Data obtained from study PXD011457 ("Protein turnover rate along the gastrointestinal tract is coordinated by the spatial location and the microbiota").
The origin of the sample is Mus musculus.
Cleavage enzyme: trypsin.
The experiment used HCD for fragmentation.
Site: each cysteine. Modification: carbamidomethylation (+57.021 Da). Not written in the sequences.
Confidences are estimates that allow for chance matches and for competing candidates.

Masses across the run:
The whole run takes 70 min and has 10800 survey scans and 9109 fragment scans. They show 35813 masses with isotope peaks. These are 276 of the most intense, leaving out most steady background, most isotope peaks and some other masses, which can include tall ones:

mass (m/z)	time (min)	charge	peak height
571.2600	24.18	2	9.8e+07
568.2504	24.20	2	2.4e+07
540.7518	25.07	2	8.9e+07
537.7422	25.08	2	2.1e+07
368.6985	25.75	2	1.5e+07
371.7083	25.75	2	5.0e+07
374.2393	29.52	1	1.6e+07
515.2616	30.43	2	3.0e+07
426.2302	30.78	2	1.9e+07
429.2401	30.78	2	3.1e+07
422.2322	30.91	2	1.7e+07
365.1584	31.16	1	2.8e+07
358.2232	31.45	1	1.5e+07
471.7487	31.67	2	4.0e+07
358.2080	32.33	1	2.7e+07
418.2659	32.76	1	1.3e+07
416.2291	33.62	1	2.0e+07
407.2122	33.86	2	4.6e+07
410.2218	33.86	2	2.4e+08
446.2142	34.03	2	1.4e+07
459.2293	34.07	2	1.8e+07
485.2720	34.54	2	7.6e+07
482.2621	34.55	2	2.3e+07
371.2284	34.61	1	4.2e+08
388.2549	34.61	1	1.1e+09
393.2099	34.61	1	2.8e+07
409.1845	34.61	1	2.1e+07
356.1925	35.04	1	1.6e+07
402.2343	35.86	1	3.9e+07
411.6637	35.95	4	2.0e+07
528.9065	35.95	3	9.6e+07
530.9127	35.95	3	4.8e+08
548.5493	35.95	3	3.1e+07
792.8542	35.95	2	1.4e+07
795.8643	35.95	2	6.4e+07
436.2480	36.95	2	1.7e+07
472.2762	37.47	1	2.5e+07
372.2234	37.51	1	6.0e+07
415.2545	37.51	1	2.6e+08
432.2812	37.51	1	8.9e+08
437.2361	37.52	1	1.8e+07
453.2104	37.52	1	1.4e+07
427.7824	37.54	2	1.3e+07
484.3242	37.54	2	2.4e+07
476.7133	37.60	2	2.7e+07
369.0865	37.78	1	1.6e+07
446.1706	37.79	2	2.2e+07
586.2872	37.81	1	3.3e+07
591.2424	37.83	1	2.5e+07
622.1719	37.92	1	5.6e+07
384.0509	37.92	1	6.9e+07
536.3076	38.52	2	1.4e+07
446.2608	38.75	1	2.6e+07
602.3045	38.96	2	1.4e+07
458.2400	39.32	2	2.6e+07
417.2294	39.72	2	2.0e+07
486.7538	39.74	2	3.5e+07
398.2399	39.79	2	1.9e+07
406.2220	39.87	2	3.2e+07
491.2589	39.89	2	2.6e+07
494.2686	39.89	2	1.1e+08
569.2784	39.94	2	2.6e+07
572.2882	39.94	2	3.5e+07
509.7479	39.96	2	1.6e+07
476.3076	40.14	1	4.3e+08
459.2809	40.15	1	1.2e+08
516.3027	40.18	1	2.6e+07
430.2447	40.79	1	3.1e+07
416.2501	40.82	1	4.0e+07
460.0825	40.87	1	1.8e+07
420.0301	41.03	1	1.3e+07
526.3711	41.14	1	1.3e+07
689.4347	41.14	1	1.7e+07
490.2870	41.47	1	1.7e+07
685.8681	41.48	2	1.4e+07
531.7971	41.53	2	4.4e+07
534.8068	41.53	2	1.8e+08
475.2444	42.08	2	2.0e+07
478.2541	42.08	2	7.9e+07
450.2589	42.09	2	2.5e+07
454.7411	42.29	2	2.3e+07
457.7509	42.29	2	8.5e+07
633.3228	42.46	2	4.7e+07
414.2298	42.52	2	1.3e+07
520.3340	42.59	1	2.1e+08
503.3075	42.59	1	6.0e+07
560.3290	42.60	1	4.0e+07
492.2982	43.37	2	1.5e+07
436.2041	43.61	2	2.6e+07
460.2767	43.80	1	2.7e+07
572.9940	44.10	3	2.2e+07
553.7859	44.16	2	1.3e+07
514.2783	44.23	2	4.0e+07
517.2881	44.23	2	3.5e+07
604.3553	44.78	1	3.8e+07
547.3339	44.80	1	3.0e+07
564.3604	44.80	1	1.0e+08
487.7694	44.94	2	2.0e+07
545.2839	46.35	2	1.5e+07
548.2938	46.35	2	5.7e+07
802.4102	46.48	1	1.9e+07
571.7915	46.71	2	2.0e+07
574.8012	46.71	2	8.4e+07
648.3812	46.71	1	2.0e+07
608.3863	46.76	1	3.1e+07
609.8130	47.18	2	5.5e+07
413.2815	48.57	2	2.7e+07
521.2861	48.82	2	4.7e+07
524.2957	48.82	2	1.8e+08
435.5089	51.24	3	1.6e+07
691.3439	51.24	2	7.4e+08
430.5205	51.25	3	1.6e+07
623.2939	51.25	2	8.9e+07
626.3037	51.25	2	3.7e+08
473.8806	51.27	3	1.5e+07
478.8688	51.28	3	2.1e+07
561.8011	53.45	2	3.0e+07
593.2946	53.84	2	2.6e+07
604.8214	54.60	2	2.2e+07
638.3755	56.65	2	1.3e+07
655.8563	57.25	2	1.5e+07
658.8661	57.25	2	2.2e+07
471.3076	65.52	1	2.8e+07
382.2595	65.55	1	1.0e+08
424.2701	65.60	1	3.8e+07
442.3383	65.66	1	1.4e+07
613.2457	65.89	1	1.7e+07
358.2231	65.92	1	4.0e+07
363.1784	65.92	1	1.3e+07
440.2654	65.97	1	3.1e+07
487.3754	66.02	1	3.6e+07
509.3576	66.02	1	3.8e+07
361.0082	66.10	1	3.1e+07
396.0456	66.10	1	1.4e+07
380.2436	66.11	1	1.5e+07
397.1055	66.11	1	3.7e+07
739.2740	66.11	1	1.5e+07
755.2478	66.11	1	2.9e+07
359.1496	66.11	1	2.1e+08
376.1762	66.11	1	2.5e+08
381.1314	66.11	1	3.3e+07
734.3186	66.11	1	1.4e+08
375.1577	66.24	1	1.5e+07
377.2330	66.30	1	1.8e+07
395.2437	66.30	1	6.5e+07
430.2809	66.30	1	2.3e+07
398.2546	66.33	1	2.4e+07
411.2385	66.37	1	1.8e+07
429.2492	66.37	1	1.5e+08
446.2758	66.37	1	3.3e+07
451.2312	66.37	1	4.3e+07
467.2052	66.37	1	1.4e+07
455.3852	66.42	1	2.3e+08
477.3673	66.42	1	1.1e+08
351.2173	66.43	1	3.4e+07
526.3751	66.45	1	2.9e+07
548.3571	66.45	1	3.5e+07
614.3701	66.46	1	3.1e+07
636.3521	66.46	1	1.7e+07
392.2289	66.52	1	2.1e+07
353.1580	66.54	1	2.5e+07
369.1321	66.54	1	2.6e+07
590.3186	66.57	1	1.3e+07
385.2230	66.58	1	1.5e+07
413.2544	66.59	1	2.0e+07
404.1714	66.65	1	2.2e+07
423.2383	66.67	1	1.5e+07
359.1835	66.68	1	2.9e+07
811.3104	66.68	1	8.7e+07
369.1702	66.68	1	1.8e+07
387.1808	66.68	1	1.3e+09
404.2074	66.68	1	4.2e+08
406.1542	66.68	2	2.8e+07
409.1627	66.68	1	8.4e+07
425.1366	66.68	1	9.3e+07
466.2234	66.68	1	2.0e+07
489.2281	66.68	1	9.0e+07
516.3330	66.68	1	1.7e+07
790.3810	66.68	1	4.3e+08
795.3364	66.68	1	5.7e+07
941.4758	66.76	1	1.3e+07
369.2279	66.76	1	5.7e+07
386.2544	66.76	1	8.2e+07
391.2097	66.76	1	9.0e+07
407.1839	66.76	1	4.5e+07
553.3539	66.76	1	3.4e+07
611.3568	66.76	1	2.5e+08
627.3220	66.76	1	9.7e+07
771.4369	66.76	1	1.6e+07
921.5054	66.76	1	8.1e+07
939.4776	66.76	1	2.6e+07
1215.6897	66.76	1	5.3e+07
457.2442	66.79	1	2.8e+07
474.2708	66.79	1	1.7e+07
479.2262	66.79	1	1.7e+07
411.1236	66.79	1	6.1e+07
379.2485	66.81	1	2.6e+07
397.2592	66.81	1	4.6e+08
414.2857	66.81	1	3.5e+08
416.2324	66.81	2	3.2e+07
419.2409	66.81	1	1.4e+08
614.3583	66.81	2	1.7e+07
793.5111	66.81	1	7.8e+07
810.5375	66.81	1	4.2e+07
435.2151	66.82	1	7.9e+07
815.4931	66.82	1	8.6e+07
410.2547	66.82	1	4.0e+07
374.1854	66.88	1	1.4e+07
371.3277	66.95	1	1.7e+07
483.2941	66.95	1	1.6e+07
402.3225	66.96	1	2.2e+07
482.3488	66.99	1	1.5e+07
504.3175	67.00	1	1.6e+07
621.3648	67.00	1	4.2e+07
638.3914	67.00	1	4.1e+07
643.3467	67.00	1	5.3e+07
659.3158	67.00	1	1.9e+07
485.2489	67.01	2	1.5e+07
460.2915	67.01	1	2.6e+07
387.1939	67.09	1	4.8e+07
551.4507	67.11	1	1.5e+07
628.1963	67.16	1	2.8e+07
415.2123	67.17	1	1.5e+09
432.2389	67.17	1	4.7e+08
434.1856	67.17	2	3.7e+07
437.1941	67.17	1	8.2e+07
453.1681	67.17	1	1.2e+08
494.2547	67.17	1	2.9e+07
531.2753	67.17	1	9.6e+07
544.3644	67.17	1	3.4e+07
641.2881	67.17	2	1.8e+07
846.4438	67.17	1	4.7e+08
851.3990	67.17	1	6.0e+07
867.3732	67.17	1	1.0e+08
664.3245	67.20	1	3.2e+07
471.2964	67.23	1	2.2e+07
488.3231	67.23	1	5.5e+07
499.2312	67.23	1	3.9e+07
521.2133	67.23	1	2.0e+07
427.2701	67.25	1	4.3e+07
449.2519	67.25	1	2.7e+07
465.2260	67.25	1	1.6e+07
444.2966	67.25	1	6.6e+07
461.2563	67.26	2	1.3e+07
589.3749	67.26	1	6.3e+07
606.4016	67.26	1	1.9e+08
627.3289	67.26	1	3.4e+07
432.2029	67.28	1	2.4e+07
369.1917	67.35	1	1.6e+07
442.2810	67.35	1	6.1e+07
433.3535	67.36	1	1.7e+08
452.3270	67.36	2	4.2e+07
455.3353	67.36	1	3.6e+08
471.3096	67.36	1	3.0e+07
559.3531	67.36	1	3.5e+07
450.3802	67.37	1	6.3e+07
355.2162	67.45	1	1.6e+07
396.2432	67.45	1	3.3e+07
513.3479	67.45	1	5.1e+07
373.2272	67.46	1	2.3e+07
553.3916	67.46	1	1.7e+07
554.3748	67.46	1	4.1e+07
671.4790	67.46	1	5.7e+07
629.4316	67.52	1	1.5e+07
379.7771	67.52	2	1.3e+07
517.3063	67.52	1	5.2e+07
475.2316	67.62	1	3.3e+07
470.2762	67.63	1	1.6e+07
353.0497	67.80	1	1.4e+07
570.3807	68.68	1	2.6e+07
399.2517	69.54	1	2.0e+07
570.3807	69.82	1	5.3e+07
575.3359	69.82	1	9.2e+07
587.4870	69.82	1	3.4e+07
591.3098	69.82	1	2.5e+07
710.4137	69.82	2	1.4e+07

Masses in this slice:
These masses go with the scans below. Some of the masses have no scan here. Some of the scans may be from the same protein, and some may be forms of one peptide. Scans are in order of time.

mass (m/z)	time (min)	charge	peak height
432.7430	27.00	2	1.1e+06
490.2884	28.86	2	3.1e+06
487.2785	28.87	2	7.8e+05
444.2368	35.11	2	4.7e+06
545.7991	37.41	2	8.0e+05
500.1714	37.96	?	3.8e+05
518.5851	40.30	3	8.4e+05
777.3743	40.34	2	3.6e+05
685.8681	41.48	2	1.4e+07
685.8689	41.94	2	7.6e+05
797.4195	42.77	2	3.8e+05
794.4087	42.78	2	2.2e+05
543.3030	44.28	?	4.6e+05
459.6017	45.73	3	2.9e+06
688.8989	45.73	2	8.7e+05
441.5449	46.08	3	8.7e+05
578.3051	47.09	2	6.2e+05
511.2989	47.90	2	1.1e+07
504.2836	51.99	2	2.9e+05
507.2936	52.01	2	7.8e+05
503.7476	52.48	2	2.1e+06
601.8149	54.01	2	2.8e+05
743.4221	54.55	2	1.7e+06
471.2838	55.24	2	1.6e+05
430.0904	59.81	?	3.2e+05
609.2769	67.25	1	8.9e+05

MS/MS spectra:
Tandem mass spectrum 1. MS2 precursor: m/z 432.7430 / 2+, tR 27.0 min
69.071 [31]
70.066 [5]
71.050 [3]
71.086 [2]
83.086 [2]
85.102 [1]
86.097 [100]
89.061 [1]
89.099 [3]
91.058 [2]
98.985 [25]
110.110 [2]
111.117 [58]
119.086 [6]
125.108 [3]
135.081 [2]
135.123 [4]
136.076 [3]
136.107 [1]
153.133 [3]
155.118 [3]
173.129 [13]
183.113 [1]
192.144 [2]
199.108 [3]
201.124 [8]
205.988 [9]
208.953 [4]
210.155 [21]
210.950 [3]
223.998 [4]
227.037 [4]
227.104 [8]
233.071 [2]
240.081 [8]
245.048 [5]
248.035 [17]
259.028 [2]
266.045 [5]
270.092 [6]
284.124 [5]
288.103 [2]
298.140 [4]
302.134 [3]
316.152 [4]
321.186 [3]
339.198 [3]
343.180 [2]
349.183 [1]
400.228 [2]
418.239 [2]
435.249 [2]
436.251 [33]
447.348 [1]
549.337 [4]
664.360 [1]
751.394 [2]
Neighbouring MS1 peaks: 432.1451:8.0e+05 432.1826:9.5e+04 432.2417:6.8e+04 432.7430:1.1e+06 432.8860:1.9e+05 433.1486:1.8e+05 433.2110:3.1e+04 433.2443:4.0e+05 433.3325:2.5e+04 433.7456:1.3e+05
Fragment annotation:
- y1 +K[Label:13C(6)], 153.133
- y2 +G, 210.155
- y3 +E, 339.198
- y4 +P, 436.251
- y5 +I, 549.337
- y6 +D, 664.360
- y7 +S, 751.394
- b2 +LS, 201.124
- b3 +D, 316.152
- y1-H2O, 135.123
- y1-NH3, 136.107
- y2-H2O, 192.144
- y3-H2O, 321.186
- y4-H2O, 418.239
- b2-H2O, 183.113
- b3-H2O, 298.140
- a2, 173.129
- PE-CO internal, 199.108
- PE internal, 227.104
- PEG internal, 284.124
- immonium P, 70.066
- immonium L/I, 86.097
Leading candidate: LSDIPEGK[Label:13C(6)]
Match probability: 99%
Protein: Cytochrome b-c1 complex subunit Rieske, mitochondrial (Uqcrfs1, Q9CR68)

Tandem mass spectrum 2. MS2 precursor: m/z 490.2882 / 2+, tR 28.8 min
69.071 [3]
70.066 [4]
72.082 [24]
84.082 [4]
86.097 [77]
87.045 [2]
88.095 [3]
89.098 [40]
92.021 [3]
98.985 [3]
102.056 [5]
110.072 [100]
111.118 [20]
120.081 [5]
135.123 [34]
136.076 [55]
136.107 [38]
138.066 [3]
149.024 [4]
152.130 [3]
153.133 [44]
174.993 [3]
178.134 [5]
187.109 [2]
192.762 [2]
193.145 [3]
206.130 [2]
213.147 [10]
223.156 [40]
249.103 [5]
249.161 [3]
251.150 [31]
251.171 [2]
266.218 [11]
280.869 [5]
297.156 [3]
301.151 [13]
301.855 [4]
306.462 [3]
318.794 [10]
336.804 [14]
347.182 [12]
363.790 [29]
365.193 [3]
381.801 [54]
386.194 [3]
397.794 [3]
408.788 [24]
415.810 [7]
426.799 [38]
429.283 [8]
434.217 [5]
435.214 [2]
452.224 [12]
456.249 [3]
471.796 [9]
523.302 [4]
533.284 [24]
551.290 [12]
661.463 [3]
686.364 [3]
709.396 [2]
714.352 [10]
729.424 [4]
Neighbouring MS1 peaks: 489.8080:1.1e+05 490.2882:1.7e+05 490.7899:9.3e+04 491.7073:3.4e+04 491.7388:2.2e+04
Fragment annotation:
- y1 +K[Label:13C(6)], 153.133
- y2 +L, 266.218
- y3 +Y, 429.283
- y6 +NSV, 729.424
- b2 +HL, 251.150
- b3 +N, 365.193
- b4 +S, 452.224
- b5 +V, 551.290
- b6 +Y, 714.352
- y1-H2O, 135.123
- y1-NH3, 136.107
- b3-H2O, 347.182
- b4-H2O, 434.217
- b5-H2O, 533.284
- a2, 223.156
- a5, 523.302
- a6, 686.364
- SV internal, 187.109
- NSV internal, 301.151
- immonium V, 72.082
- immonium L/I, 86.097
- immonium H, 110.072
- immonium Y, 136.076
Leading candidate: HLNSVYLK[Label:13C(6)]
Match probability: 99%
Protein: CUB and zona pellucida-like domain-containing protein 1 (Cuzd1, P70412)

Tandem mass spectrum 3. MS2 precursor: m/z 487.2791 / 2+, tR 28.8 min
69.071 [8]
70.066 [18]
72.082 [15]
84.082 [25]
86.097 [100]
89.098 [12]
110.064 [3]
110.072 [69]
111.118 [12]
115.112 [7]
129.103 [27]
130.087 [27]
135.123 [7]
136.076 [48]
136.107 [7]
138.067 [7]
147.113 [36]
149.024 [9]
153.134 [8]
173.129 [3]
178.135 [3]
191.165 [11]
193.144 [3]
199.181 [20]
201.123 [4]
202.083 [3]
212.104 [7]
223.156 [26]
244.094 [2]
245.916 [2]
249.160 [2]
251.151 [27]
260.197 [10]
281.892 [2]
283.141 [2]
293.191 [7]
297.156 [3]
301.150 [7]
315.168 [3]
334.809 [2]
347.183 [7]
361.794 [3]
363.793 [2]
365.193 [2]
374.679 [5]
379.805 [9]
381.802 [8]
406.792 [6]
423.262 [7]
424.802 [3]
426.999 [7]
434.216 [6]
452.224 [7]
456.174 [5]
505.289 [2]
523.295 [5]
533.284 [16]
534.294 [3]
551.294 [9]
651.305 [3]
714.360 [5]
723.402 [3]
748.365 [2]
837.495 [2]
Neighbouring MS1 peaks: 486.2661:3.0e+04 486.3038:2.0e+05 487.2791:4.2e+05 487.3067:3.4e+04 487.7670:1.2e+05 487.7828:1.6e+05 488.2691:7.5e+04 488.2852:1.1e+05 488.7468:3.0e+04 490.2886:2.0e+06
Compared with scan 2, the neutral mass is about 6.02 Da lighter. Shared peaks include scan 2's b2, b3, b4, b5 and b6. Shifted by that mass: that scan's y1 to 147.113, y2 to 260.197, y3 to 423.262, y6 to 723.402.
Fragment annotation:
- y1 +K, 147.113
- y2 +L, 260.197
- y3 +Y, 423.262
- y6 +NSV, 723.402
- b2 +HL, 251.151
- b3 +N, 365.193
- b4 +S, 452.224
- b5 +V, 551.294
- b6 +Y, 714.360
- y1-H2O, 129.103
- y1-NH3, 130.087
- b3-H2O, 347.183
- b4-H2O, 434.216
- b5-H2O, 533.284
- a2, 223.156
- NS internal, 202.083
- NSV-H2O internal, 283.141
- LNS-H2O internal, 297.156
- NSV internal, 301.150
- LNS internal, 315.168
- immonium V, 72.082
- immonium K-NH3, 84.082
- immonium L/I, 86.097
- immonium H, 110.072
- immonium Y, 136.076
Leading candidate: HLNSVYLK
Match probability: 98%
Protein: CUB and zona pellucida-like domain-containing protein 1 (Cuzd1, P70412)

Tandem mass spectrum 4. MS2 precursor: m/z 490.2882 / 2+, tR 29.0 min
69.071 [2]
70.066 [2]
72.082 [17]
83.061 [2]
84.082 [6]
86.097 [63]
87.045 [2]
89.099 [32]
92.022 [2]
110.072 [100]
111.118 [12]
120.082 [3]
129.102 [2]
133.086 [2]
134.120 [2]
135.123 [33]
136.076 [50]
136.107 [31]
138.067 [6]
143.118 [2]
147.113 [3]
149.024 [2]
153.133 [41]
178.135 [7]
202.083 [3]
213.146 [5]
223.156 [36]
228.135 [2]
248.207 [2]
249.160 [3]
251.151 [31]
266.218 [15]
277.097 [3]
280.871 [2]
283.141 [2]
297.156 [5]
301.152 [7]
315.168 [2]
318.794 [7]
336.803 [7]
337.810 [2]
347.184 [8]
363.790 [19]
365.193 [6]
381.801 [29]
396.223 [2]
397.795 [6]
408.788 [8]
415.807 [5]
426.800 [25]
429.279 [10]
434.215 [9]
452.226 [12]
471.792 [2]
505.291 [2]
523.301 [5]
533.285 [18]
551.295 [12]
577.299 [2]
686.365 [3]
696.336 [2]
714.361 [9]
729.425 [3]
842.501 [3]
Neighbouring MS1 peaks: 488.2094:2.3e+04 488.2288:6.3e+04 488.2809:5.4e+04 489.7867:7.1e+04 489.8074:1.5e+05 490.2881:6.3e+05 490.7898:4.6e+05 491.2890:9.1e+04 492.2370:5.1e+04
Same precursor as scan 2 and at about the same time. Shared peaks include scan 2's b3, b4, b5, b6, y1, y2, y3 and y6.
Fragment annotation:
- y1 +K[Label:13C(6)], 153.133
- y2 +L, 266.218
- y3 +Y, 429.279
- y6 +NSV, 729.425
- b2 +HL, 251.151
- b3 +N, 365.193
- b4 +S, 452.226
- b5 +V, 551.295
- b6 +Y, 714.361
- y1-H2O, 135.123
- y1-NH3, 136.107
- y2-H2O, 248.207
- b3-H2O, 347.184
- b4-H2O, 434.215
- b5-H2O, 533.285
- a2, 223.156
- a5, 523.301
- a6, 686.365
- NS internal, 202.083
- LN internal, 228.135
- NSV-H2O internal, 283.141
- LNS-H2O internal, 297.156
- NSV internal, 301.152
- LNS internal, 315.168
- immonium V, 72.082
- immonium L/I, 86.097
- immonium H, 110.072
- immonium Y, 136.076
Leading candidate: HLNSVYLK[Label:13C(6)]
Match probability: 99%
Protein: CUB and zona pellucida-like domain-containing protein 1 (Cuzd1, P70412)

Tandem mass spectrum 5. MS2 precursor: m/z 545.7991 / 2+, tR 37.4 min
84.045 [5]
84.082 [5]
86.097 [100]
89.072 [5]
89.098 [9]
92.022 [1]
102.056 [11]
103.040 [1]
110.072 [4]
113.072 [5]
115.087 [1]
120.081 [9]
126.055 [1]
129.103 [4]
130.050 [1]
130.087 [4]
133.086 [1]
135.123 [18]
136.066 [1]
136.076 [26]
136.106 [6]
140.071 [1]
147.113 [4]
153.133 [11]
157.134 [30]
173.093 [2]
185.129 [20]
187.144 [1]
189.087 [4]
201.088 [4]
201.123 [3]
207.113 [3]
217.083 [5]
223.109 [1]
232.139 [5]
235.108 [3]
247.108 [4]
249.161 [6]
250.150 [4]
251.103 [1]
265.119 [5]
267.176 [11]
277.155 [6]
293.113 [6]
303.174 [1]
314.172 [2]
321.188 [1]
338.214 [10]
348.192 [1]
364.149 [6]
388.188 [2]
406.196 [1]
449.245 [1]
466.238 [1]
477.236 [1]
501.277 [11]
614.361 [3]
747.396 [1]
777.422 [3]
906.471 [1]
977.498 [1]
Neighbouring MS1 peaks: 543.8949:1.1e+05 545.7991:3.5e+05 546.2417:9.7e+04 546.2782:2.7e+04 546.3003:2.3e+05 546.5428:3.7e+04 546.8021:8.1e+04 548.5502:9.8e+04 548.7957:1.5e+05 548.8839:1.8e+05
Fragment annotation:
- y1 +K[Label:13C(6)], 153.133
- y2 +N, 267.176
- y3 +A, 338.214
- y4 +Y, 501.277
- y5 +L, 614.361
- y6 +Y, 777.422
- y7 +E, 906.471
- y8 +A, 977.498
- b2 +LA, 185.129
- b3 +E, 314.172
- b4 +Y, 477.236
- y1-H2O, 135.123
- y1-NH3, 136.106
- y2-NH3, 250.150
- y3-NH3, 321.188
- a2, 157.134
- AE-CO internal, 173.093
- AE internal, 201.088
- YA-CO internal, 207.113
- YA internal, 235.108
- YL-CO internal, 249.161
- EY-CO internal, 265.119
- YL internal, 277.155
- EY internal, 293.113
- LYA internal, 348.192
- AEY internal, 364.149
- EYL-H2O internal, 388.188
- EYL internal, 406.196
- immonium E-H2O, 84.045
- immonium L/I, 86.097
- immonium E, 102.056
- immonium Y, 136.076
Leading candidate: LAEYLYANK[Label:13C(6)]
Match probability: 99%
Protein: NAD-dependent malic enzyme, mitochondrial (Me2, Q99KE1)

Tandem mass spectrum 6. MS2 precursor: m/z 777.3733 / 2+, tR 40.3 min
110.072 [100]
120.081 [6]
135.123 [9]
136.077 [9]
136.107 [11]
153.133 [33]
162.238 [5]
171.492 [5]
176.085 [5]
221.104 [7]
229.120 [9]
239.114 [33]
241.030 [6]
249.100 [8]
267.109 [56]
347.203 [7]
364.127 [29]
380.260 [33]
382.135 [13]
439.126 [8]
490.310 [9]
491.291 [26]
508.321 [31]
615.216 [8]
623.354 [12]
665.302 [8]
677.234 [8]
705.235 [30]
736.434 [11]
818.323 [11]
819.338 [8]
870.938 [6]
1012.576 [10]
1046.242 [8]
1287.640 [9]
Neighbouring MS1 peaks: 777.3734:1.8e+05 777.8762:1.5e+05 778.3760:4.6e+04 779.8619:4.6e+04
Fragment annotation:
- y1 +K[Label:13C(6)], 153.133
- y4 +GGL, 380.260
- y5 +Q, 508.321
- y6 +D, 623.354
- y7 +L, 736.434
- y9 +YI, 1012.576
- y11 +DC, 1287.640
- b2 +HE, 267.109
- b3 +D, 382.135
- b5 +CY, 705.235
- b6 +I, 818.323
- y1-H2O, 135.123
- y1-NH3, 136.107
- y5-NH3, 491.291
- b2-H2O, 249.100
- b3-H2O, 364.127
- a2, 239.114
- a5, 677.234
- LD internal, 229.120
- immonium H, 110.072
- immonium Y, 136.077
Leading candidate: HEDCYILDQGGLK[Label:13C(6)]
Match probability: 99%
Protein: Villin-1 (Vil1, Q62468)

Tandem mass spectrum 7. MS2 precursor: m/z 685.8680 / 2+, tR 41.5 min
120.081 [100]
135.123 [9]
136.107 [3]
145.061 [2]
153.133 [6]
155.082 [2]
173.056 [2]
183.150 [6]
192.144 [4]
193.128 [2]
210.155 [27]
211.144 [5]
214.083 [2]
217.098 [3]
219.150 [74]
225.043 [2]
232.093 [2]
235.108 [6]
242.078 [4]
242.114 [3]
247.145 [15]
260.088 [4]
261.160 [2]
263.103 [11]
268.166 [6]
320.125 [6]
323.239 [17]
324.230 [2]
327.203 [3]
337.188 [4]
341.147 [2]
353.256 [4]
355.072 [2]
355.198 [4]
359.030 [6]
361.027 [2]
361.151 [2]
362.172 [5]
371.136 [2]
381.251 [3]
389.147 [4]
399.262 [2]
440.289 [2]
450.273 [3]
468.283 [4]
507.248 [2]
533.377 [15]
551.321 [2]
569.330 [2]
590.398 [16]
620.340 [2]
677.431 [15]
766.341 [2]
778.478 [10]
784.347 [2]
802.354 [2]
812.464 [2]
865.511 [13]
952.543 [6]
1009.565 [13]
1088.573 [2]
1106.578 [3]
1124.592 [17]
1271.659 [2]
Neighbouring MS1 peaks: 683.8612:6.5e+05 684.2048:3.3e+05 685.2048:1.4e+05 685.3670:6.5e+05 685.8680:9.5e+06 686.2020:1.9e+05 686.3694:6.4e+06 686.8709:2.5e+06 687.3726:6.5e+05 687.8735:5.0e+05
Fragment annotation:
- y1 +K[Label:13C(6)], 153.133
- y2 +G, 210.155
- y3 +L, 323.239
- y5 +PL, 533.377
- y6 +G, 590.398
- y7 +S, 677.431
- y8 +T, 778.478
- y9 +S, 865.511
- y10 +S, 952.543
- y11 +G, 1009.565
- y12 +D, 1124.592
- y13 +F, 1271.659
- b2 +VF, 247.145
- b3 +D, 362.172
- y1-H2O, 135.123
- y1-NH3, 136.107
- y2-H2O, 192.144
- y2-NH3, 193.128
- y12-H2O, 1106.578
- a2, 219.150
- GS internal, 145.061
- GP internal, 155.082
- DG internal, 173.056
- PL-CO internal, 183.150
- PL internal, 211.144
- GSS-H2O internal, 214.083
- GSS internal, 232.093
- FD-CO internal, 235.108
- DGS-H2O internal, 242.078
- SGP internal, 242.114
- DGS internal, 260.088
- FD internal, 263.103
- GPL internal, 268.166
- FDG internal, 320.125
- PLL internal, 324.230
- SGPL internal, 355.198
- GPLL internal, 381.251
- immonium F, 120.081
Leading candidate: VFDGSSTSGPLLGK[Label:13C(6)]
Match probability: 99%
Protein: CUB and zona pellucida-like domain-containing protein 1 (Cuzd1, P70412)

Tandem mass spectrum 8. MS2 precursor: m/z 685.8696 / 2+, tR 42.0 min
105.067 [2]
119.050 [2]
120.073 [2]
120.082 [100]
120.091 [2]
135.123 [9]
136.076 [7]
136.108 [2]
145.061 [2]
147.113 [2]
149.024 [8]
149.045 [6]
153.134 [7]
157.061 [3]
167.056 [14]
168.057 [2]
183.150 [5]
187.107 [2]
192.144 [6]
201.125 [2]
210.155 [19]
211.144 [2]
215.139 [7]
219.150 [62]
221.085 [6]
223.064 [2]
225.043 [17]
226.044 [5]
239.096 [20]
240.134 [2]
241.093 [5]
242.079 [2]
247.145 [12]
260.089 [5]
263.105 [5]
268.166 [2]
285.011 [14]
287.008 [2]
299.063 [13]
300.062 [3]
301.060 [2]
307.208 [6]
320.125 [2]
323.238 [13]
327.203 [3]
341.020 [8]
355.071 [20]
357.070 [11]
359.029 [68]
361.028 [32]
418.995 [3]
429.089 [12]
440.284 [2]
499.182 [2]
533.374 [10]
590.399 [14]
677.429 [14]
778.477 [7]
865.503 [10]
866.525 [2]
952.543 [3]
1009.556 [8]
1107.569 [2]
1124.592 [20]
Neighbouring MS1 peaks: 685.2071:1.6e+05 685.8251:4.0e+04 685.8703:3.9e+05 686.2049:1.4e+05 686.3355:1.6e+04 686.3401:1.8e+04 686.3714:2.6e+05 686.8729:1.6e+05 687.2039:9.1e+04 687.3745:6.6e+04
Same precursor as scan 7 and at about the same time. The peaks in common include that scan's y5, y6, y7, y8, y9, y10, y11 and y12.
Fragment annotation:
- y1 +K[Label:13C(6)], 153.134
- y2 +G, 210.155
- y3 +L, 323.238
- y5 +PL, 533.374
- y6 +G, 590.399
- y7 +S, 677.429
- y8 +T, 778.477
- y9 +S, 865.503
- y10 +S, 952.543
- y11 +G, 1009.556
- y12 +D, 1124.592
- b2 +VF, 247.145
- y1-H2O, 135.123
- y1-NH3, 136.108
- y2-H2O, 192.144
- y12-NH3, 1107.569
- a2, 219.150
- GS internal, 145.061
- PL-CO internal, 183.150
- PL internal, 211.144
- DGS-H2O internal, 242.079
- DGS internal, 260.089
- FD internal, 263.105
- GPL internal, 268.166
- FDG internal, 320.125
- immonium F, 120.082
Leading candidate: VFDGSSTSGPLLGK[Label:13C(6)]
Match probability: 99%
Protein: CUB and zona pellucida-like domain-containing protein 1 (Cuzd1, P70412)

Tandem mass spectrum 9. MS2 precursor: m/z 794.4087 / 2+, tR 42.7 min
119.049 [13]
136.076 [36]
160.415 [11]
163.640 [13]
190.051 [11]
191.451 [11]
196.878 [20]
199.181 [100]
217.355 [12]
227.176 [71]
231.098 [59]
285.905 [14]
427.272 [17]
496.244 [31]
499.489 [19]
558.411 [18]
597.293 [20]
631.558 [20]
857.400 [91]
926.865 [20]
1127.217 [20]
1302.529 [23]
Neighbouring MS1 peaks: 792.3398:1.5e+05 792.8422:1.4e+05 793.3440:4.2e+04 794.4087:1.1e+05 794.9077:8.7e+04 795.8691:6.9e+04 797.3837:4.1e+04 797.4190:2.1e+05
Fragment annotation:
- y4, 496.244
- y5 +T, 597.293
- y7 +PY, 857.400
- b2 +II, 227.176
- a2, 199.181
- immonium Y, 136.076
Leading candidate: IIVYNQPYTGYEK
Match probability: 90%
Protein: Carboxypeptidase Q (Cpq, Q9WVJ3)

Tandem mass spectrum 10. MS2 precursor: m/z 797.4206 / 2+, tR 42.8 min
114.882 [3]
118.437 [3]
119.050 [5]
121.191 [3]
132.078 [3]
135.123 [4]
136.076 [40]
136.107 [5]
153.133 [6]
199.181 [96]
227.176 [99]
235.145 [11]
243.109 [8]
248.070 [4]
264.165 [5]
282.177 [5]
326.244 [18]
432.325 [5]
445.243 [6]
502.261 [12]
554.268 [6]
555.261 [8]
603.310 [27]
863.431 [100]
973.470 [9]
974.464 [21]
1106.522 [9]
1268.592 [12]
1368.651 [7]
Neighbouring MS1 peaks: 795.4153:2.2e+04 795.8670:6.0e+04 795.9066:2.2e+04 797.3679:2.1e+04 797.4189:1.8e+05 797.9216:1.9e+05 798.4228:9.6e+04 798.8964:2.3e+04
Against scan 9, the neutral mass is about 6.02 Da heavier. Shared peaks include that scan's b2. Moved by the same mass: that scan's y4 to 502.261, y5 to 603.310, y7 to 863.431.
Fragment annotation:
- y1 +K[Label:13C(6)], 153.133
- y2 +E, 282.177
- y3 +Y, 445.243
- y4 +G, 502.261
- y5 +T, 603.310
- y7 +PY, 863.431
- y10 +YNQ, 1268.592
- b2 +II, 227.176
- b3 +V, 326.244
- y1-H2O, 135.123
- y1-NH3, 136.107
- y2-H2O, 264.165
- y8-H2O, 973.470
- y8-NH3, 974.464
- a2, 199.181
- NQ internal, 243.109
- immonium Y, 136.076
Leading candidate: IIVYNQPYTGYEK[Label:13C(6)]
Match probability: 99%
Protein: Carboxypeptidase Q (Cpq, Q9WVJ3)

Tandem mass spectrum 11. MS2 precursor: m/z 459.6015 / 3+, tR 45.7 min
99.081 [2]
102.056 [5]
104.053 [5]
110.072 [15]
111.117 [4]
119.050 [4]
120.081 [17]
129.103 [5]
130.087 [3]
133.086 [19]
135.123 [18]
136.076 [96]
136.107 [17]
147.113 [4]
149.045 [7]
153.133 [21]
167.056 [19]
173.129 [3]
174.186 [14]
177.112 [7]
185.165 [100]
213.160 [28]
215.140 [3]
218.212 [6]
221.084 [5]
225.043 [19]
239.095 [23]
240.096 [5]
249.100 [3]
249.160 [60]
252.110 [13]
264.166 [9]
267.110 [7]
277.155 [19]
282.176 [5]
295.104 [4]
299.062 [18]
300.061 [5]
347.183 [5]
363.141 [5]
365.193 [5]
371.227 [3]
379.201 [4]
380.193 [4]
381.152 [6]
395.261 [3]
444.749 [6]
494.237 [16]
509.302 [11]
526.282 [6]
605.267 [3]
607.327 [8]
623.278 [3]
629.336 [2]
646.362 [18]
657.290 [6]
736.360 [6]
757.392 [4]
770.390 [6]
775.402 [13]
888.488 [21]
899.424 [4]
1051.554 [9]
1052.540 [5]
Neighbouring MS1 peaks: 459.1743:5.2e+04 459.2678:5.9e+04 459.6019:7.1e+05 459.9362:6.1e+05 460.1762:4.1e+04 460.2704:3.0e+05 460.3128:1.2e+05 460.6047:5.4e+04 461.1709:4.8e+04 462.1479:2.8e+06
Fragment annotation:
- y1 +K[Label:13C(6)], 153.133
- y2 +E, 282.176
- y3 +L, 395.261
- y4 +N, 509.302
- y5 +H, 646.362
- y6 +E, 775.402
- y7 +L, 888.488
- y7++, 444.749
- y8 +Y, 1051.554
- y8++, 526.282
- b2 +LV, 213.160
- y1-H2O, 135.123
- y1-NH3, 136.107
- y2-H2O, 264.166
- y5-NH3, 629.336
- y6-H2O, 757.392
- y6-H2O++, 379.201
- a2, 185.165
- EH-H2O internal, 249.100
- LY-CO internal, 249.160
- HN internal, 252.110
- EH internal, 267.110
- LY internal, 277.155
- EHN-H2O internal, 363.141
- HNL internal, 365.193
- LEH internal, 380.193
- EHN internal, 381.152
- LEHN internal, 494.237
- immonium E, 102.056
- immonium H, 110.072
- immonium Y, 136.076
Leading candidate: LVLYLEHNLEK[Label:13C(6)]
Match probability: 99%
Protein: Prosaposin (Psap, Q61207)

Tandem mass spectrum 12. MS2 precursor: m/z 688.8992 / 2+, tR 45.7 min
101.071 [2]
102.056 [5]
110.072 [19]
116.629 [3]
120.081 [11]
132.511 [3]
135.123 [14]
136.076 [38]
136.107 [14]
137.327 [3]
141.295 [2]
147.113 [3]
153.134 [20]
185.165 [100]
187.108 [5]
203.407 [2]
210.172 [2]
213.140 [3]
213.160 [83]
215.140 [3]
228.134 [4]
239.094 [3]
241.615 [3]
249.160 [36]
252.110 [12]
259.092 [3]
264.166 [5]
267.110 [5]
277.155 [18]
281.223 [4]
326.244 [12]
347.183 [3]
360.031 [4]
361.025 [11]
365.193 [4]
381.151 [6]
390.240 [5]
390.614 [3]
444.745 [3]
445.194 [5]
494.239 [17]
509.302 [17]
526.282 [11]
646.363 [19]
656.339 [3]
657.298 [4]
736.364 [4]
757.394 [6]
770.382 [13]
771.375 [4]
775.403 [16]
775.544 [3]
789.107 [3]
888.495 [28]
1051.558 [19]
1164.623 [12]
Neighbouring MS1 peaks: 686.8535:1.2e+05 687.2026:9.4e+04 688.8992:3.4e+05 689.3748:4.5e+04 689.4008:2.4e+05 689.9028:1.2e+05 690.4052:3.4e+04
The same neutral mass as scan 11, in a different charge state and at about the same time. Recurring here: scan 11's y1, y4, y5, y6, y7, y7++, y8 and y8++.
Fragment annotation:
- y1 +K[Label:13C(6)], 153.134
- y4 +NLE, 509.302
- y5 +H, 646.363
- y6 +E, 775.403
- y7 +L, 888.495
- y7++, 444.745
- y8 +Y, 1051.558
- y8++, 526.282
- y9 +L, 1164.623
- b2 +LV, 213.160
- b3 +L, 326.244
- y1-H2O, 135.123
- y1-NH3, 136.107
- y2-H2O, 264.166
- y6-H2O, 757.394
- a2, 185.165
- NL internal, 228.134
- LY-CO internal, 249.160
- HN internal, 252.110
- EH internal, 267.110
- LY internal, 277.155
- HNL internal, 365.193
- EHN internal, 381.151
- LYL internal, 390.240
- LEHN internal, 494.239
- immonium E, 102.056
- immonium H, 110.072
- immonium Y, 136.076
Leading candidate: LVLYLEHNLEK[Label:13C(6)]
Match probability: 99%
Protein: Prosaposin (Psap, Q61207)

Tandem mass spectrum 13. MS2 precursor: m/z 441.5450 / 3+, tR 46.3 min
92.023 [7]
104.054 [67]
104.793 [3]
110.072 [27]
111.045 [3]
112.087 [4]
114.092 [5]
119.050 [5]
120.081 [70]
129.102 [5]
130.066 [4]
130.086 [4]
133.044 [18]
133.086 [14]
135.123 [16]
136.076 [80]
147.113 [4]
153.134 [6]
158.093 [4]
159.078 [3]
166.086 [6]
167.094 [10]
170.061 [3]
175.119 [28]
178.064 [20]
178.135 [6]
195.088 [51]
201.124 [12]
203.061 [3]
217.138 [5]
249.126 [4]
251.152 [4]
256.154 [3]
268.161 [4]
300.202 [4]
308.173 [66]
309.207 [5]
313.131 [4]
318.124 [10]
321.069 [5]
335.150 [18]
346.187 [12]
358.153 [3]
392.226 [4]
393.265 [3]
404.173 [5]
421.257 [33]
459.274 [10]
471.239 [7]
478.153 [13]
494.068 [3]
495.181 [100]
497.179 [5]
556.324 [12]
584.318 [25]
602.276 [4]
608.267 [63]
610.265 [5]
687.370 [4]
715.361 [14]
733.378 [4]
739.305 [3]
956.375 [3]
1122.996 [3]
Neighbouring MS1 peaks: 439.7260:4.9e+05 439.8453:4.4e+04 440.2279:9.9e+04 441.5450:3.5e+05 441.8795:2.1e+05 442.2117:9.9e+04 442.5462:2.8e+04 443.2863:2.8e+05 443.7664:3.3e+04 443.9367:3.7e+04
Fragment annotation:
- y1 +R, 175.119
- y2 +C, 335.150
- y3 +C, 495.181
- y4 +L, 608.267
- y5 +M, 739.305
- b2 +GH, 195.088
- b3 +L, 308.173
- b4 +L, 421.257
- b5 +Y, 584.318
- b6 +M, 715.361
- y1-NH3, 158.093
- y2-NH3, 318.124
- y3-NH3, 478.153
- a2, 167.094
- a5, 556.324
- a6, 687.370
- HL internal, 251.152
- CC internal, 321.069
- immonium M, 104.054
- immonium H, 110.072
- immonium R-NH3, 112.087
- immonium C(cam), 133.044
- immonium Y, 136.076
Leading candidate: GHLLYMLCCR
Match probability: 99%
Protein: Alpha-defensin 6/12 (Defa6, P50704) (or a close relative)

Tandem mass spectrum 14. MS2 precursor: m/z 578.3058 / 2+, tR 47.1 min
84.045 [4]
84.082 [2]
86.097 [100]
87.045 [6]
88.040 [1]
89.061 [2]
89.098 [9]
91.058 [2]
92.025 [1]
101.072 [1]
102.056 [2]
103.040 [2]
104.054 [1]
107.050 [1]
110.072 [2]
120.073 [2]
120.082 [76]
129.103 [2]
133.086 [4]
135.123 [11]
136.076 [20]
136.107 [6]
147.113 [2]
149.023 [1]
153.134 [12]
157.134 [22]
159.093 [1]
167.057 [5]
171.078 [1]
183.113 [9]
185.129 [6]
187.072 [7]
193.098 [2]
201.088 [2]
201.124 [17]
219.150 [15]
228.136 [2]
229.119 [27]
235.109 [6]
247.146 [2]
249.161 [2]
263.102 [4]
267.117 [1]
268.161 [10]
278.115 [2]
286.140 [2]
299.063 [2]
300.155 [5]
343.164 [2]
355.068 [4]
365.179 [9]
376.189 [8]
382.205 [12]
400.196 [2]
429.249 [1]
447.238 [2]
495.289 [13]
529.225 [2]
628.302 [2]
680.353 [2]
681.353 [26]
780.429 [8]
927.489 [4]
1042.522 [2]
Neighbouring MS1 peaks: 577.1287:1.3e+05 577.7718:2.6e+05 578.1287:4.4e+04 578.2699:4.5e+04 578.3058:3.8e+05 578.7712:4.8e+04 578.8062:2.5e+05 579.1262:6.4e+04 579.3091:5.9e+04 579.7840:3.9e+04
Fragment annotation:
- y1 +K[Label:13C(6)], 153.134
- y2 +D, 268.161
- y3 +N, 382.205
- y4 +L, 495.289
- y6 +GE, 681.353
- y7 +V, 780.429
- y8 +F, 927.489
- y9 +D, 1042.522
- b2 +ID, 229.119
- b3 +F, 376.189
- y1-H2O, 135.123
- y1-NH3, 136.107
- y3-NH3, 365.179
- a2, 201.124
- GE internal, 187.072
- FV-CO internal, 219.150
- LN internal, 228.136
- DF-CO internal, 235.109
- FV internal, 247.146
- DF internal, 263.102
- VGE internal, 286.140
- GEL internal, 300.155
- LND internal, 343.164
- immonium E-H2O, 84.045
- immonium L/I, 86.097
- immonium D, 88.040
- immonium E, 102.056
- immonium F, 120.082
Leading candidate: IDFVGELNDK[Label:13C(6)]
Match probability: 99%
Protein: Puromycin-sensitive aminopeptidase (Npepps, Q11011)

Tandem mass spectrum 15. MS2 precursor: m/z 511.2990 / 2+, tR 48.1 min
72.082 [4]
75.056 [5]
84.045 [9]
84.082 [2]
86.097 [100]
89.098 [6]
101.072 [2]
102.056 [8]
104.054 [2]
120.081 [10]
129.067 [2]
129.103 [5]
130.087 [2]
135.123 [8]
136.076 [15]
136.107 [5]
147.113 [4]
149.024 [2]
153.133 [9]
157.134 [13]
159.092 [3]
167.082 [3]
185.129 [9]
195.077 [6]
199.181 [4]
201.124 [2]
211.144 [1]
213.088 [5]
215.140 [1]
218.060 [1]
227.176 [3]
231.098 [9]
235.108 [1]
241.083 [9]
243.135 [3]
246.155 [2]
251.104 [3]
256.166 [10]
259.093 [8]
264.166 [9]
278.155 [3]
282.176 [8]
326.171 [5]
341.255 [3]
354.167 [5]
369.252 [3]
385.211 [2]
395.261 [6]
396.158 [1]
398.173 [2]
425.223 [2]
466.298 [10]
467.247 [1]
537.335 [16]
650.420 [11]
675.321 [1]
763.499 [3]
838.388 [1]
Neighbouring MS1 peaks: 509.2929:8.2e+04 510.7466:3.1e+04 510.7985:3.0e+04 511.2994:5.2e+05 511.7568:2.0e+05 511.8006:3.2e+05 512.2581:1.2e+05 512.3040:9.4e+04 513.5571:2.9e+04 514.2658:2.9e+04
Fragment annotation:
- y1 +K[Label:13C(6)], 153.133
- y2 +E, 282.176
- y3 +L, 395.261
- y4 +A, 466.298
- y5 +A, 537.335
- y6 +L, 650.420
- y7 +I, 763.499
- b2 +EE, 259.093
- y1-H2O, 135.123
- y1-NH3, 136.107
- y2-H2O, 264.166
- b2-H2O, 241.083
- b3-H2O, 354.167
- b4-H2O, 467.247
- a1, 102.056
- a2, 231.098
- LA-CO internal, 157.134
- LA internal, 185.129
- IL-CO internal, 199.181
- EI-CO internal, 215.140
- IL internal, 227.176
- EI internal, 243.135
- LAA internal, 256.166
- ILAA internal, 369.252
- AALE internal, 385.211
- immonium E-H2O, 84.045
- immonium L/I, 86.097
Leading candidate: EEILAALEK[Label:13C(6)]
Match probability: 99%
Protein: Prosaposin (Psap, Q61207)

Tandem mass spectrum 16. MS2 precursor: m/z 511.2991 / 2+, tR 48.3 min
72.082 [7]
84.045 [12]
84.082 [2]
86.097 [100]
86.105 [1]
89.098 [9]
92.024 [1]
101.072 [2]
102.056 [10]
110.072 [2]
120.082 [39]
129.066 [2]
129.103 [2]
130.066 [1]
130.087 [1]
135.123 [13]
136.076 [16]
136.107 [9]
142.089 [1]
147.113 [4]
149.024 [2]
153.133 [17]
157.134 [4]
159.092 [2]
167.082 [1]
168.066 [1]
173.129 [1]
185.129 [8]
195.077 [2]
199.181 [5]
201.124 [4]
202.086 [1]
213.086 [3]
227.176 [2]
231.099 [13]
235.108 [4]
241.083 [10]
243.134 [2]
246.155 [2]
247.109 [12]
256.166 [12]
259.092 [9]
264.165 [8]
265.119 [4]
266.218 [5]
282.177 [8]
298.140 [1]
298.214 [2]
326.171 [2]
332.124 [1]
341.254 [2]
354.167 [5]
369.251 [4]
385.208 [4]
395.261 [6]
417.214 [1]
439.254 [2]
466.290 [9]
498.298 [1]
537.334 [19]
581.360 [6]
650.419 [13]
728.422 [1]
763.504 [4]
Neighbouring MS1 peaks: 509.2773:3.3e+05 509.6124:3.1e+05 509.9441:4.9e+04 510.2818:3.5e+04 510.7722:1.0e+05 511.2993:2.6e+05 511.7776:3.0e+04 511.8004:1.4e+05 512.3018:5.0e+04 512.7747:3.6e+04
Same precursor as scan 15 and at about the same time. The peaks in common include scan 15's b2, y1, y2, y3, y5, y6 and y7.
Fragment annotation:
- y1 +K[Label:13C(6)], 153.133
- y2 +E, 282.177
- y3 +L, 395.261
- y5 +AA, 537.334
- y6 +L, 650.419
- y7 +I, 763.504
- b2 +EE, 259.092
- y1-H2O, 135.123
- y1-NH3, 136.107
- y2-H2O, 264.165
- b2-H2O, 241.083
- b3-H2O, 354.167
- a1, 102.056
- a2, 231.099
- LA-CO internal, 157.134
- LA internal, 185.129
- IL-CO internal, 199.181
- IL internal, 227.176
- EI internal, 243.134
- LAA internal, 256.166
- ILA internal, 298.214
- ILAA internal, 369.251
- AALE internal, 385.208
- immonium E-H2O, 84.045
- immonium L/I, 86.097
Leading candidate: EEILAALEK[Label:13C(6)]
Match probability: 99%
Protein: Prosaposin (Psap, Q61207)

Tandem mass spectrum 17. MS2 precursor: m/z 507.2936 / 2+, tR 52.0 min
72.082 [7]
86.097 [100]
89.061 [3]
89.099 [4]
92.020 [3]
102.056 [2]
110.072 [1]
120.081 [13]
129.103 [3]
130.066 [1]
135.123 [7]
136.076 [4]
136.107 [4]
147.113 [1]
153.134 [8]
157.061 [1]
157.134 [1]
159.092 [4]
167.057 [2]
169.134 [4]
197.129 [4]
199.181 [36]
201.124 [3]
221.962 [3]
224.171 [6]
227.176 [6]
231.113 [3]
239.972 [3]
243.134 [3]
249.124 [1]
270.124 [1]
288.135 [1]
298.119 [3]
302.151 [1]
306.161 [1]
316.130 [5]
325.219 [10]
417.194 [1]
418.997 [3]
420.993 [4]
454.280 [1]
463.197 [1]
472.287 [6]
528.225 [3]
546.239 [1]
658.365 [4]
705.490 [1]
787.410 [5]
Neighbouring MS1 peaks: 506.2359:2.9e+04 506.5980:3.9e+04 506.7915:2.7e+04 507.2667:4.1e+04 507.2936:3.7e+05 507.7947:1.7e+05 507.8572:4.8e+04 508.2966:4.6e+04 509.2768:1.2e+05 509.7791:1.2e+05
Fragment annotation:
- y1 +K[Label:13C(6)], 153.134
- y2 +A, 224.171
- y3 +T, 325.219
- y4 +F, 472.287
- y5 +W, 658.365
- y6 +E, 787.410
- b2 +II, 227.176
- y1-H2O, 135.123
- y1-NH3, 136.107
- y4-H2O, 454.280
- a2, 199.181
- FT-H2O internal, 231.113
- IE internal, 243.134
- FT internal, 249.124
- EW-CO internal, 288.135
- EW-H2O internal, 298.119
- EW internal, 316.130
- EWF internal, 463.197
- immonium L/I, 86.097
- immonium E, 102.056
- immonium F, 120.081
- immonium W, 159.092
Leading candidate: IIEWFTAK[Label:13C(6)]
Match probability: 99%
Protein: Ectonucleotide pyrophosphatase/phosphodiesterase family member 5 (Enpp5, Q9EQG7)

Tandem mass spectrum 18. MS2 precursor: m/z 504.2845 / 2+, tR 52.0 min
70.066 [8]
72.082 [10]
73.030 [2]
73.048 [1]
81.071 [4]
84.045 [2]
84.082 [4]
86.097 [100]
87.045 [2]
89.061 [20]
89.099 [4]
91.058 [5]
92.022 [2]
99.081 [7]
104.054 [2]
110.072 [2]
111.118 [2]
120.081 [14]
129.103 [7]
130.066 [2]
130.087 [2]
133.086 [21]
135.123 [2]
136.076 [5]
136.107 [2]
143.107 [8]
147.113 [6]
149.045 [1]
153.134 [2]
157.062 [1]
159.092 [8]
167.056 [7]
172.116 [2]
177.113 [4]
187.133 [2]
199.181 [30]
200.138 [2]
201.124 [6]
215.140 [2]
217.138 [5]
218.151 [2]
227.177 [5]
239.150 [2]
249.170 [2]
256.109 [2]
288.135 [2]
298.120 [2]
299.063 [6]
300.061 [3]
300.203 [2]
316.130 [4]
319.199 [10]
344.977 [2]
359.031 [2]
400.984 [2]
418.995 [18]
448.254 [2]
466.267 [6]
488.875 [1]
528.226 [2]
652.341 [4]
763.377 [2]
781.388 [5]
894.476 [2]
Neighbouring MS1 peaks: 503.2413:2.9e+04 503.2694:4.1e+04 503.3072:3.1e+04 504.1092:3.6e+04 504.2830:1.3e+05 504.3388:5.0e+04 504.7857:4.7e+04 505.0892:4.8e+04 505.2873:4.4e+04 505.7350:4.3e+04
Compared with scan 17, the neutral mass is about 6.02 Da lighter. Shared peaks include that scan's b2. Moved by the same mass: that scan's y1 to 147.113, y2 to 218.151, y3 to 319.199, y4 to 466.267, y5 to 652.341.
Fragment annotation:
- y1 +K, 147.113
- y2 +A, 218.151
- y3 +T, 319.199
- y4 +F, 466.267
- y5 +W, 652.341
- y6 +E, 781.388
- y7 +I, 894.476
- b2 +II, 227.177
- y1-H2O, 129.103
- y1-NH3, 130.087
- y2-H2O, 200.138
- y2-NH3, 201.124
- y4-H2O, 448.254
- y6-H2O, 763.377
- a2, 199.181
- EW-CO internal, 288.135
- EW-H2O internal, 298.120
- EW internal, 316.130
- immonium E-H2O, 84.045
- immonium K-NH3, 84.082
- immonium L/I, 86.097
- immonium F, 120.081
- immonium W, 159.092
Leading candidate: IIEWFTAK
Match probability: 98%
Protein: Ectonucleotide pyrophosphatase/phosphodiesterase family member 5 (Enpp5, Q9EQG7)

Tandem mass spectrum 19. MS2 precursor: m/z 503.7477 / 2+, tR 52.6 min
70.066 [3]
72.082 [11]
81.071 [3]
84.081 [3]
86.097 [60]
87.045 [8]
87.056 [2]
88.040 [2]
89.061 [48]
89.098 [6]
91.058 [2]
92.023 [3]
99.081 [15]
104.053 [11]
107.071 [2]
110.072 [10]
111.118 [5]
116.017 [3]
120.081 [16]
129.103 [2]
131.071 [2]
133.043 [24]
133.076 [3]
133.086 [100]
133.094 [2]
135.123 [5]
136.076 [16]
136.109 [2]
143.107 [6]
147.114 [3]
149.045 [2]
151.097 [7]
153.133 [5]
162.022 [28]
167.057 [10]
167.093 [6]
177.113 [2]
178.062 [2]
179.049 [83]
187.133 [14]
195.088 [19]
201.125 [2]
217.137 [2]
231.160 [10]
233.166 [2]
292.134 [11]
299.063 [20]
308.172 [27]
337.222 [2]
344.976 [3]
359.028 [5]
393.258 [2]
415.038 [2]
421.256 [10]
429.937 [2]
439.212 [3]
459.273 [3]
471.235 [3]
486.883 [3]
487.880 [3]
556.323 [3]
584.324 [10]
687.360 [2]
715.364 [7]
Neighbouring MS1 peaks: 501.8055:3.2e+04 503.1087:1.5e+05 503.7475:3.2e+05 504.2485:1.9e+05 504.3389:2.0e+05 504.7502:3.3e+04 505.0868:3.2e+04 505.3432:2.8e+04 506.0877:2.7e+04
Relative to scan 13, this peptide measures about 316.13 Da lighter. Shared peaks include scan 13's b2, b3, b4, b5 and b6. Shifted by that mass: that scan's y3 to 179.049 (y1 here), y4 to 292.134 (y2 here).
Fragment annotation:
- y1 +C, 179.049
- y2 +L, 292.134
- b2 +GH, 195.088
- b3 +L, 308.172
- b4 +L, 421.256
- b5 +Y, 584.324
- b6 +M, 715.364
- a2, 167.093
- a5, 556.323
- immonium L/I, 86.097
- immonium M, 104.053
- immonium H, 110.072
- immonium C(cam), 133.043
- immonium Y, 136.076
Leading candidate: GHLLYMLC
Match probability: 98%
Protein: Alpha-defensin 6/12 (Defa6, P50704) (or a close relative)

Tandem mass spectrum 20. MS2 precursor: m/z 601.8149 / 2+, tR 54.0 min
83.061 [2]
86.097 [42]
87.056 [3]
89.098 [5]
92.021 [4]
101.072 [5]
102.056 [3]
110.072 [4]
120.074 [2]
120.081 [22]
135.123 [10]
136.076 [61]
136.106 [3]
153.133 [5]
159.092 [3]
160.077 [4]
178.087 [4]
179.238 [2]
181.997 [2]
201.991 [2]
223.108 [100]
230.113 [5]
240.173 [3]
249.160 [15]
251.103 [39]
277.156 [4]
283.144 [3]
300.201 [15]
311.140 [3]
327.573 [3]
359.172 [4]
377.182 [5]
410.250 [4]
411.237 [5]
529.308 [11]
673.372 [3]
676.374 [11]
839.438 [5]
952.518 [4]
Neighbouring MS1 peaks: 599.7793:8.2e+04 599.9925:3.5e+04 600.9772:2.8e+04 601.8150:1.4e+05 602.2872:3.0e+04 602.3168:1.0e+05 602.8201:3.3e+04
Fragment annotation:
- y1 +K[Label:13C(6)], 153.133
- y2 +F, 300.201
- y4 +TQ, 529.308
- y5 +F, 676.374
- y6 +Y, 839.438
- y7 +L, 952.518
- b2 +SY, 251.103
- y1-H2O, 135.123
- y1-NH3, 136.106
- y3-H2O, 410.250
- y3-NH3, 411.237
- a2, 223.108
- TQ internal, 230.113
- YL-CO internal, 249.160
- YL internal, 277.156
- YF-CO internal, 283.144
- YF internal, 311.140
- FTQ-H2O internal, 359.172
- FTQ internal, 377.182
- immonium L/I, 86.097
- immonium Q, 101.072
- immonium F, 120.081
- immonium Y, 136.076
Leading candidate: SYLYFTQFK[Label:13C(6)]
Match probability: 99%
Protein: Myeloid-derived growth factor (Mydgf, Q9CPT4)

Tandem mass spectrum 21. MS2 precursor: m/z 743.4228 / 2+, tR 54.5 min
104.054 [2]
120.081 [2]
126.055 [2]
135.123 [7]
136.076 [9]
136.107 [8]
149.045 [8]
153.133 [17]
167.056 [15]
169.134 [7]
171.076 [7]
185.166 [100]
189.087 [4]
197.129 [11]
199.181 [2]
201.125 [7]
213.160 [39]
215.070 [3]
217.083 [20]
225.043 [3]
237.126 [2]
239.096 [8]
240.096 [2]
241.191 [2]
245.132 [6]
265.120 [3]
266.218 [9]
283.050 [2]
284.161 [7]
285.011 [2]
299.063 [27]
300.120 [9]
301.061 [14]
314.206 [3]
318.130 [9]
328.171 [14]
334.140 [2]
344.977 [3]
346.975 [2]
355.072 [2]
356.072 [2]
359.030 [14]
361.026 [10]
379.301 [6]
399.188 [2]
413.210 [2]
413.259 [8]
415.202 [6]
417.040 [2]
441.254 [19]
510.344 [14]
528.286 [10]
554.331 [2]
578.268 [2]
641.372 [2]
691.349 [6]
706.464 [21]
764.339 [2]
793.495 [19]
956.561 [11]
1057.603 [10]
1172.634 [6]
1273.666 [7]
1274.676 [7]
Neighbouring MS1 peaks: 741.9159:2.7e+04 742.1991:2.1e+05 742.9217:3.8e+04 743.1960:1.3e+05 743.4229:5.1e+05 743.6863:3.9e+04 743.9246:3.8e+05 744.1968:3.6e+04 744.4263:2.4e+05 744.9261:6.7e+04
Fragment annotation:
- y1 +K[Label:13C(6)], 153.133
- y2 +I, 266.218
- y3 +L, 379.301
- y4 +M, 510.344
- y6 +PV, 706.464
- y7 +S, 793.495
- y8 +Y, 956.561
- y9 +T, 1057.603
- y10 +D, 1172.634
- y11 +T, 1273.666
- b2 +LV, 213.160
- b3 +T, 314.206
- y1-H2O, 135.123
- y1-NH3, 136.107
- a2, 185.166
- PV-CO internal, 169.134
- TD-CO internal, 189.087
- PV internal, 197.129
- VT internal, 201.125
- TD internal, 217.083
- TY-CO internal, 237.126
- ML internal, 245.132
- TY internal, 265.120
- SPV internal, 284.161
- TDT-H2O internal, 300.120
- TDT internal, 318.130
- PVM internal, 328.171
- SPVM internal, 415.202
- PVML internal, 441.254
- immonium M, 104.054
- immonium Y, 136.076
- y11 iso1, 1274.676
Leading candidate: LVTDTYSPVMLIK[Label:13C(6)]
Match probability: 99%
Protein: Xaa-Pro aminopeptidase 2 (Xpnpep2, B1AVD1)

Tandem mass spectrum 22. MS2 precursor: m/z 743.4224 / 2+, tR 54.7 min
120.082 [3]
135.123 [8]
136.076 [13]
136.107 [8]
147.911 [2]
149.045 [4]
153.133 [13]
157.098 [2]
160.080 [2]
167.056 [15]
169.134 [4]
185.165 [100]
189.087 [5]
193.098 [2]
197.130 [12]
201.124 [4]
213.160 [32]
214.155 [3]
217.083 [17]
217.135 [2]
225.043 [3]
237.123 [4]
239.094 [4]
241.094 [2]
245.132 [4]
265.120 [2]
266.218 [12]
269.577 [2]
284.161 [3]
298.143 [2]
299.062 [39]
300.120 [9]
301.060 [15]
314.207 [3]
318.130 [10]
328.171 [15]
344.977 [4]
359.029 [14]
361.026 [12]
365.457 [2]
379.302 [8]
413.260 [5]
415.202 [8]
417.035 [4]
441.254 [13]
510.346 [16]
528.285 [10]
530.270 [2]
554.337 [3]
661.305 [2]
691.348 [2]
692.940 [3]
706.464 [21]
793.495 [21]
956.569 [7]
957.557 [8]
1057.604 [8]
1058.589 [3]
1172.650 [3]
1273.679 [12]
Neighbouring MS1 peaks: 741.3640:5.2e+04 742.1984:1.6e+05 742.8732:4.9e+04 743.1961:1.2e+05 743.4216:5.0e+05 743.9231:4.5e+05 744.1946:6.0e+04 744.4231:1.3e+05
Same precursor as scan 21 and at about the same time. Recurring here: that scan's y3, y4, y6, y7, y8, y9, y10 and y11.
Fragment annotation:
- y1 +K[Label:13C(6)], 153.133
- y2 +I, 266.218
- y3 +L, 379.302
- y4 +M, 510.346
- y6 +PV, 706.464
- y7 +S, 793.495
- y8 +Y, 956.569
- y9 +T, 1057.604
- y10 +D, 1172.650
- y11 +T, 1273.679
- b2 +LV, 213.160
- b3 +T, 314.207
- y1-H2O, 135.123
- y1-NH3, 136.107
- a2, 185.165
- PV-CO internal, 169.134
- TD-CO internal, 189.087
- PV internal, 197.130
- VT internal, 201.124
- TD internal, 217.083
- TY-CO internal, 237.123
- ML internal, 245.132
- TY internal, 265.120
- SPV internal, 284.161
- TDT-H2O internal, 300.120
- TDT internal, 318.130
- PVM internal, 328.171
- SPVM internal, 415.202
- PVML internal, 441.254
- PVMLI internal, 554.337
- immonium Y, 136.076
Leading candidate: LVTDTYSPVMLIK[Label:13C(6)]
Match probability: 99%
Protein: Xaa-Pro aminopeptidase 2 (Xpnpep2, B1AVD1)

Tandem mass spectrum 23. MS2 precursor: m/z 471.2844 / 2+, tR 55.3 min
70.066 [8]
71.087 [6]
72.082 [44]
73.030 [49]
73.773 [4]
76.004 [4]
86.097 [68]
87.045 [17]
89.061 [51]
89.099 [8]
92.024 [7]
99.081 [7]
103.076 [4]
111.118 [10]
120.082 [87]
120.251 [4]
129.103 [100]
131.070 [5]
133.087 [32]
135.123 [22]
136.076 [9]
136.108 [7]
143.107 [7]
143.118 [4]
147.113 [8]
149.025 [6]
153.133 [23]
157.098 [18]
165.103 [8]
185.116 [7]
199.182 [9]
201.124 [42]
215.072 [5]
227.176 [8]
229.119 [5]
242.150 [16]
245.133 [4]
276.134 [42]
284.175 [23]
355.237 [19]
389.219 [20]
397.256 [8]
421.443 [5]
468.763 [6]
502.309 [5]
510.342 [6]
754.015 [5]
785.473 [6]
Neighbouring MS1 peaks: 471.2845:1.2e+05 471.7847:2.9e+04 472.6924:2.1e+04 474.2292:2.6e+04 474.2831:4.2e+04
Fragment annotation:
- y1 +K[Label:13C(6)], 153.133
- y2 +M, 284.175
- y3 +L, 397.256
- y4 +I, 510.342
- y6 +FQ, 785.473
- b2 +GV, 157.098
- y1-H2O, 135.123
- y1-NH3, 136.108
- a2, 129.103
- IL-CO internal, 199.182
- IL internal, 227.176
- QI internal, 242.150
- LM internal, 245.133
- FQ internal, 276.134
- QIL internal, 355.237
- FQI internal, 389.219
- immonium V, 72.082
- immonium L/I, 86.097
- immonium F, 120.082
Leading candidate: GVFQILMK[Label:13C(6)]
Match probability: 80%
Protein: Normal mucosa of esophagus-specific gene 1 protein (Nmes1, Q810Q5), if the peptide is right

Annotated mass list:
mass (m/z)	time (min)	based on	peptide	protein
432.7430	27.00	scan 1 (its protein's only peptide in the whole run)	LSDIPEGK[Label:13C(6)]	Uqcrfs1 (rests on one peptide)
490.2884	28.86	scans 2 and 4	HLNSVYLK[Label:13C(6)]	Cuzd1
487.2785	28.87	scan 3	HLNSVYLK	Cuzd1
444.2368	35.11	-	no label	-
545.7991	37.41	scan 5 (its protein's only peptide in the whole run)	LAEYLYANK[Label:13C(6)]	Me2 (rests on one peptide)
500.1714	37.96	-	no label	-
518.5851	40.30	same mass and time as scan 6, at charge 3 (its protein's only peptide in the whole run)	HEDCYILDQGGLK[Label:13C(6)]	Vil1 (rests on one peptide)
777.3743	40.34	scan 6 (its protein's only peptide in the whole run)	HEDCYILDQGGLK[Label:13C(6)]	Vil1 (rests on one peptide)
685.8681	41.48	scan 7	VFDGSSTSGPLLGK[Label:13C(6)]	Cuzd1
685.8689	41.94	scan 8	VFDGSSTSGPLLGK[Label:13C(6)]	Cuzd1
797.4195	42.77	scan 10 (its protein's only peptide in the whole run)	IIVYNQPYTGYEK[Label:13C(6)]	Cpq (rests on one peptide)
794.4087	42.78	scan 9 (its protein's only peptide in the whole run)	IIVYNQPYTGYEK	Cpq (rests on one peptide)
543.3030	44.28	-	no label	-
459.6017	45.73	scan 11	LVLYLEHNLEK[Label:13C(6)]	Psap
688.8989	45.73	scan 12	LVLYLEHNLEK[Label:13C(6)]	Psap
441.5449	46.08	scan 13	GHLLYMLCCR	Defa6 (or a close relative)
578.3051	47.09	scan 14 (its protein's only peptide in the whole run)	IDFVGELNDK[Label:13C(6)]	Npepps (rests on one peptide)
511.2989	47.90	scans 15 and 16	EEILAALEK[Label:13C(6)]	Psap
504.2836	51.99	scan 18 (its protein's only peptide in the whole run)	IIEWFTAK	Enpp5 (rests on one peptide)
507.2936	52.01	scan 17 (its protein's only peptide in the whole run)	IIEWFTAK[Label:13C(6)]	Enpp5 (rests on one peptide)
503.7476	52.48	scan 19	GHLLYMLC	Defa6 (or a close relative)
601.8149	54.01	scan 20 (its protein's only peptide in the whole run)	SYLYFTQFK[Label:13C(6)]	Mydgf (rests on one peptide)
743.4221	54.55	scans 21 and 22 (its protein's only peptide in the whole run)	LVTDTYSPVMLIK[Label:13C(6)]	Xpnpep2 (rests on one peptide)
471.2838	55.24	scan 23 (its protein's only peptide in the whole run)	GVFQILMK[Label:13C(6)] (uncertain)	Nmes1, if the peptide is right (rests on one peptide)
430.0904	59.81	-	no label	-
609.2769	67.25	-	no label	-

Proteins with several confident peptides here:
- Scans 2, 3, 4, 7 and 8: 2 peptides of CUB and zona pellucida-like domain-containing protein 1 (Cuzd1, P70412). These scans cover residues 92-105 and 490-497 of its 607 residues.
- Scans 11, 12, 15 and 16: 2 peptides of Prosaposin (Psap, Q61207). These scans cover residues 448-458 and 463-471 of its 557 residues.
- Scans 13 and 19: 2 peptides of Alpha-defensin 6/12 (Defa6, P50704). These scans cover residues 84-93 of its 93 residues. Each could also come from a close relative.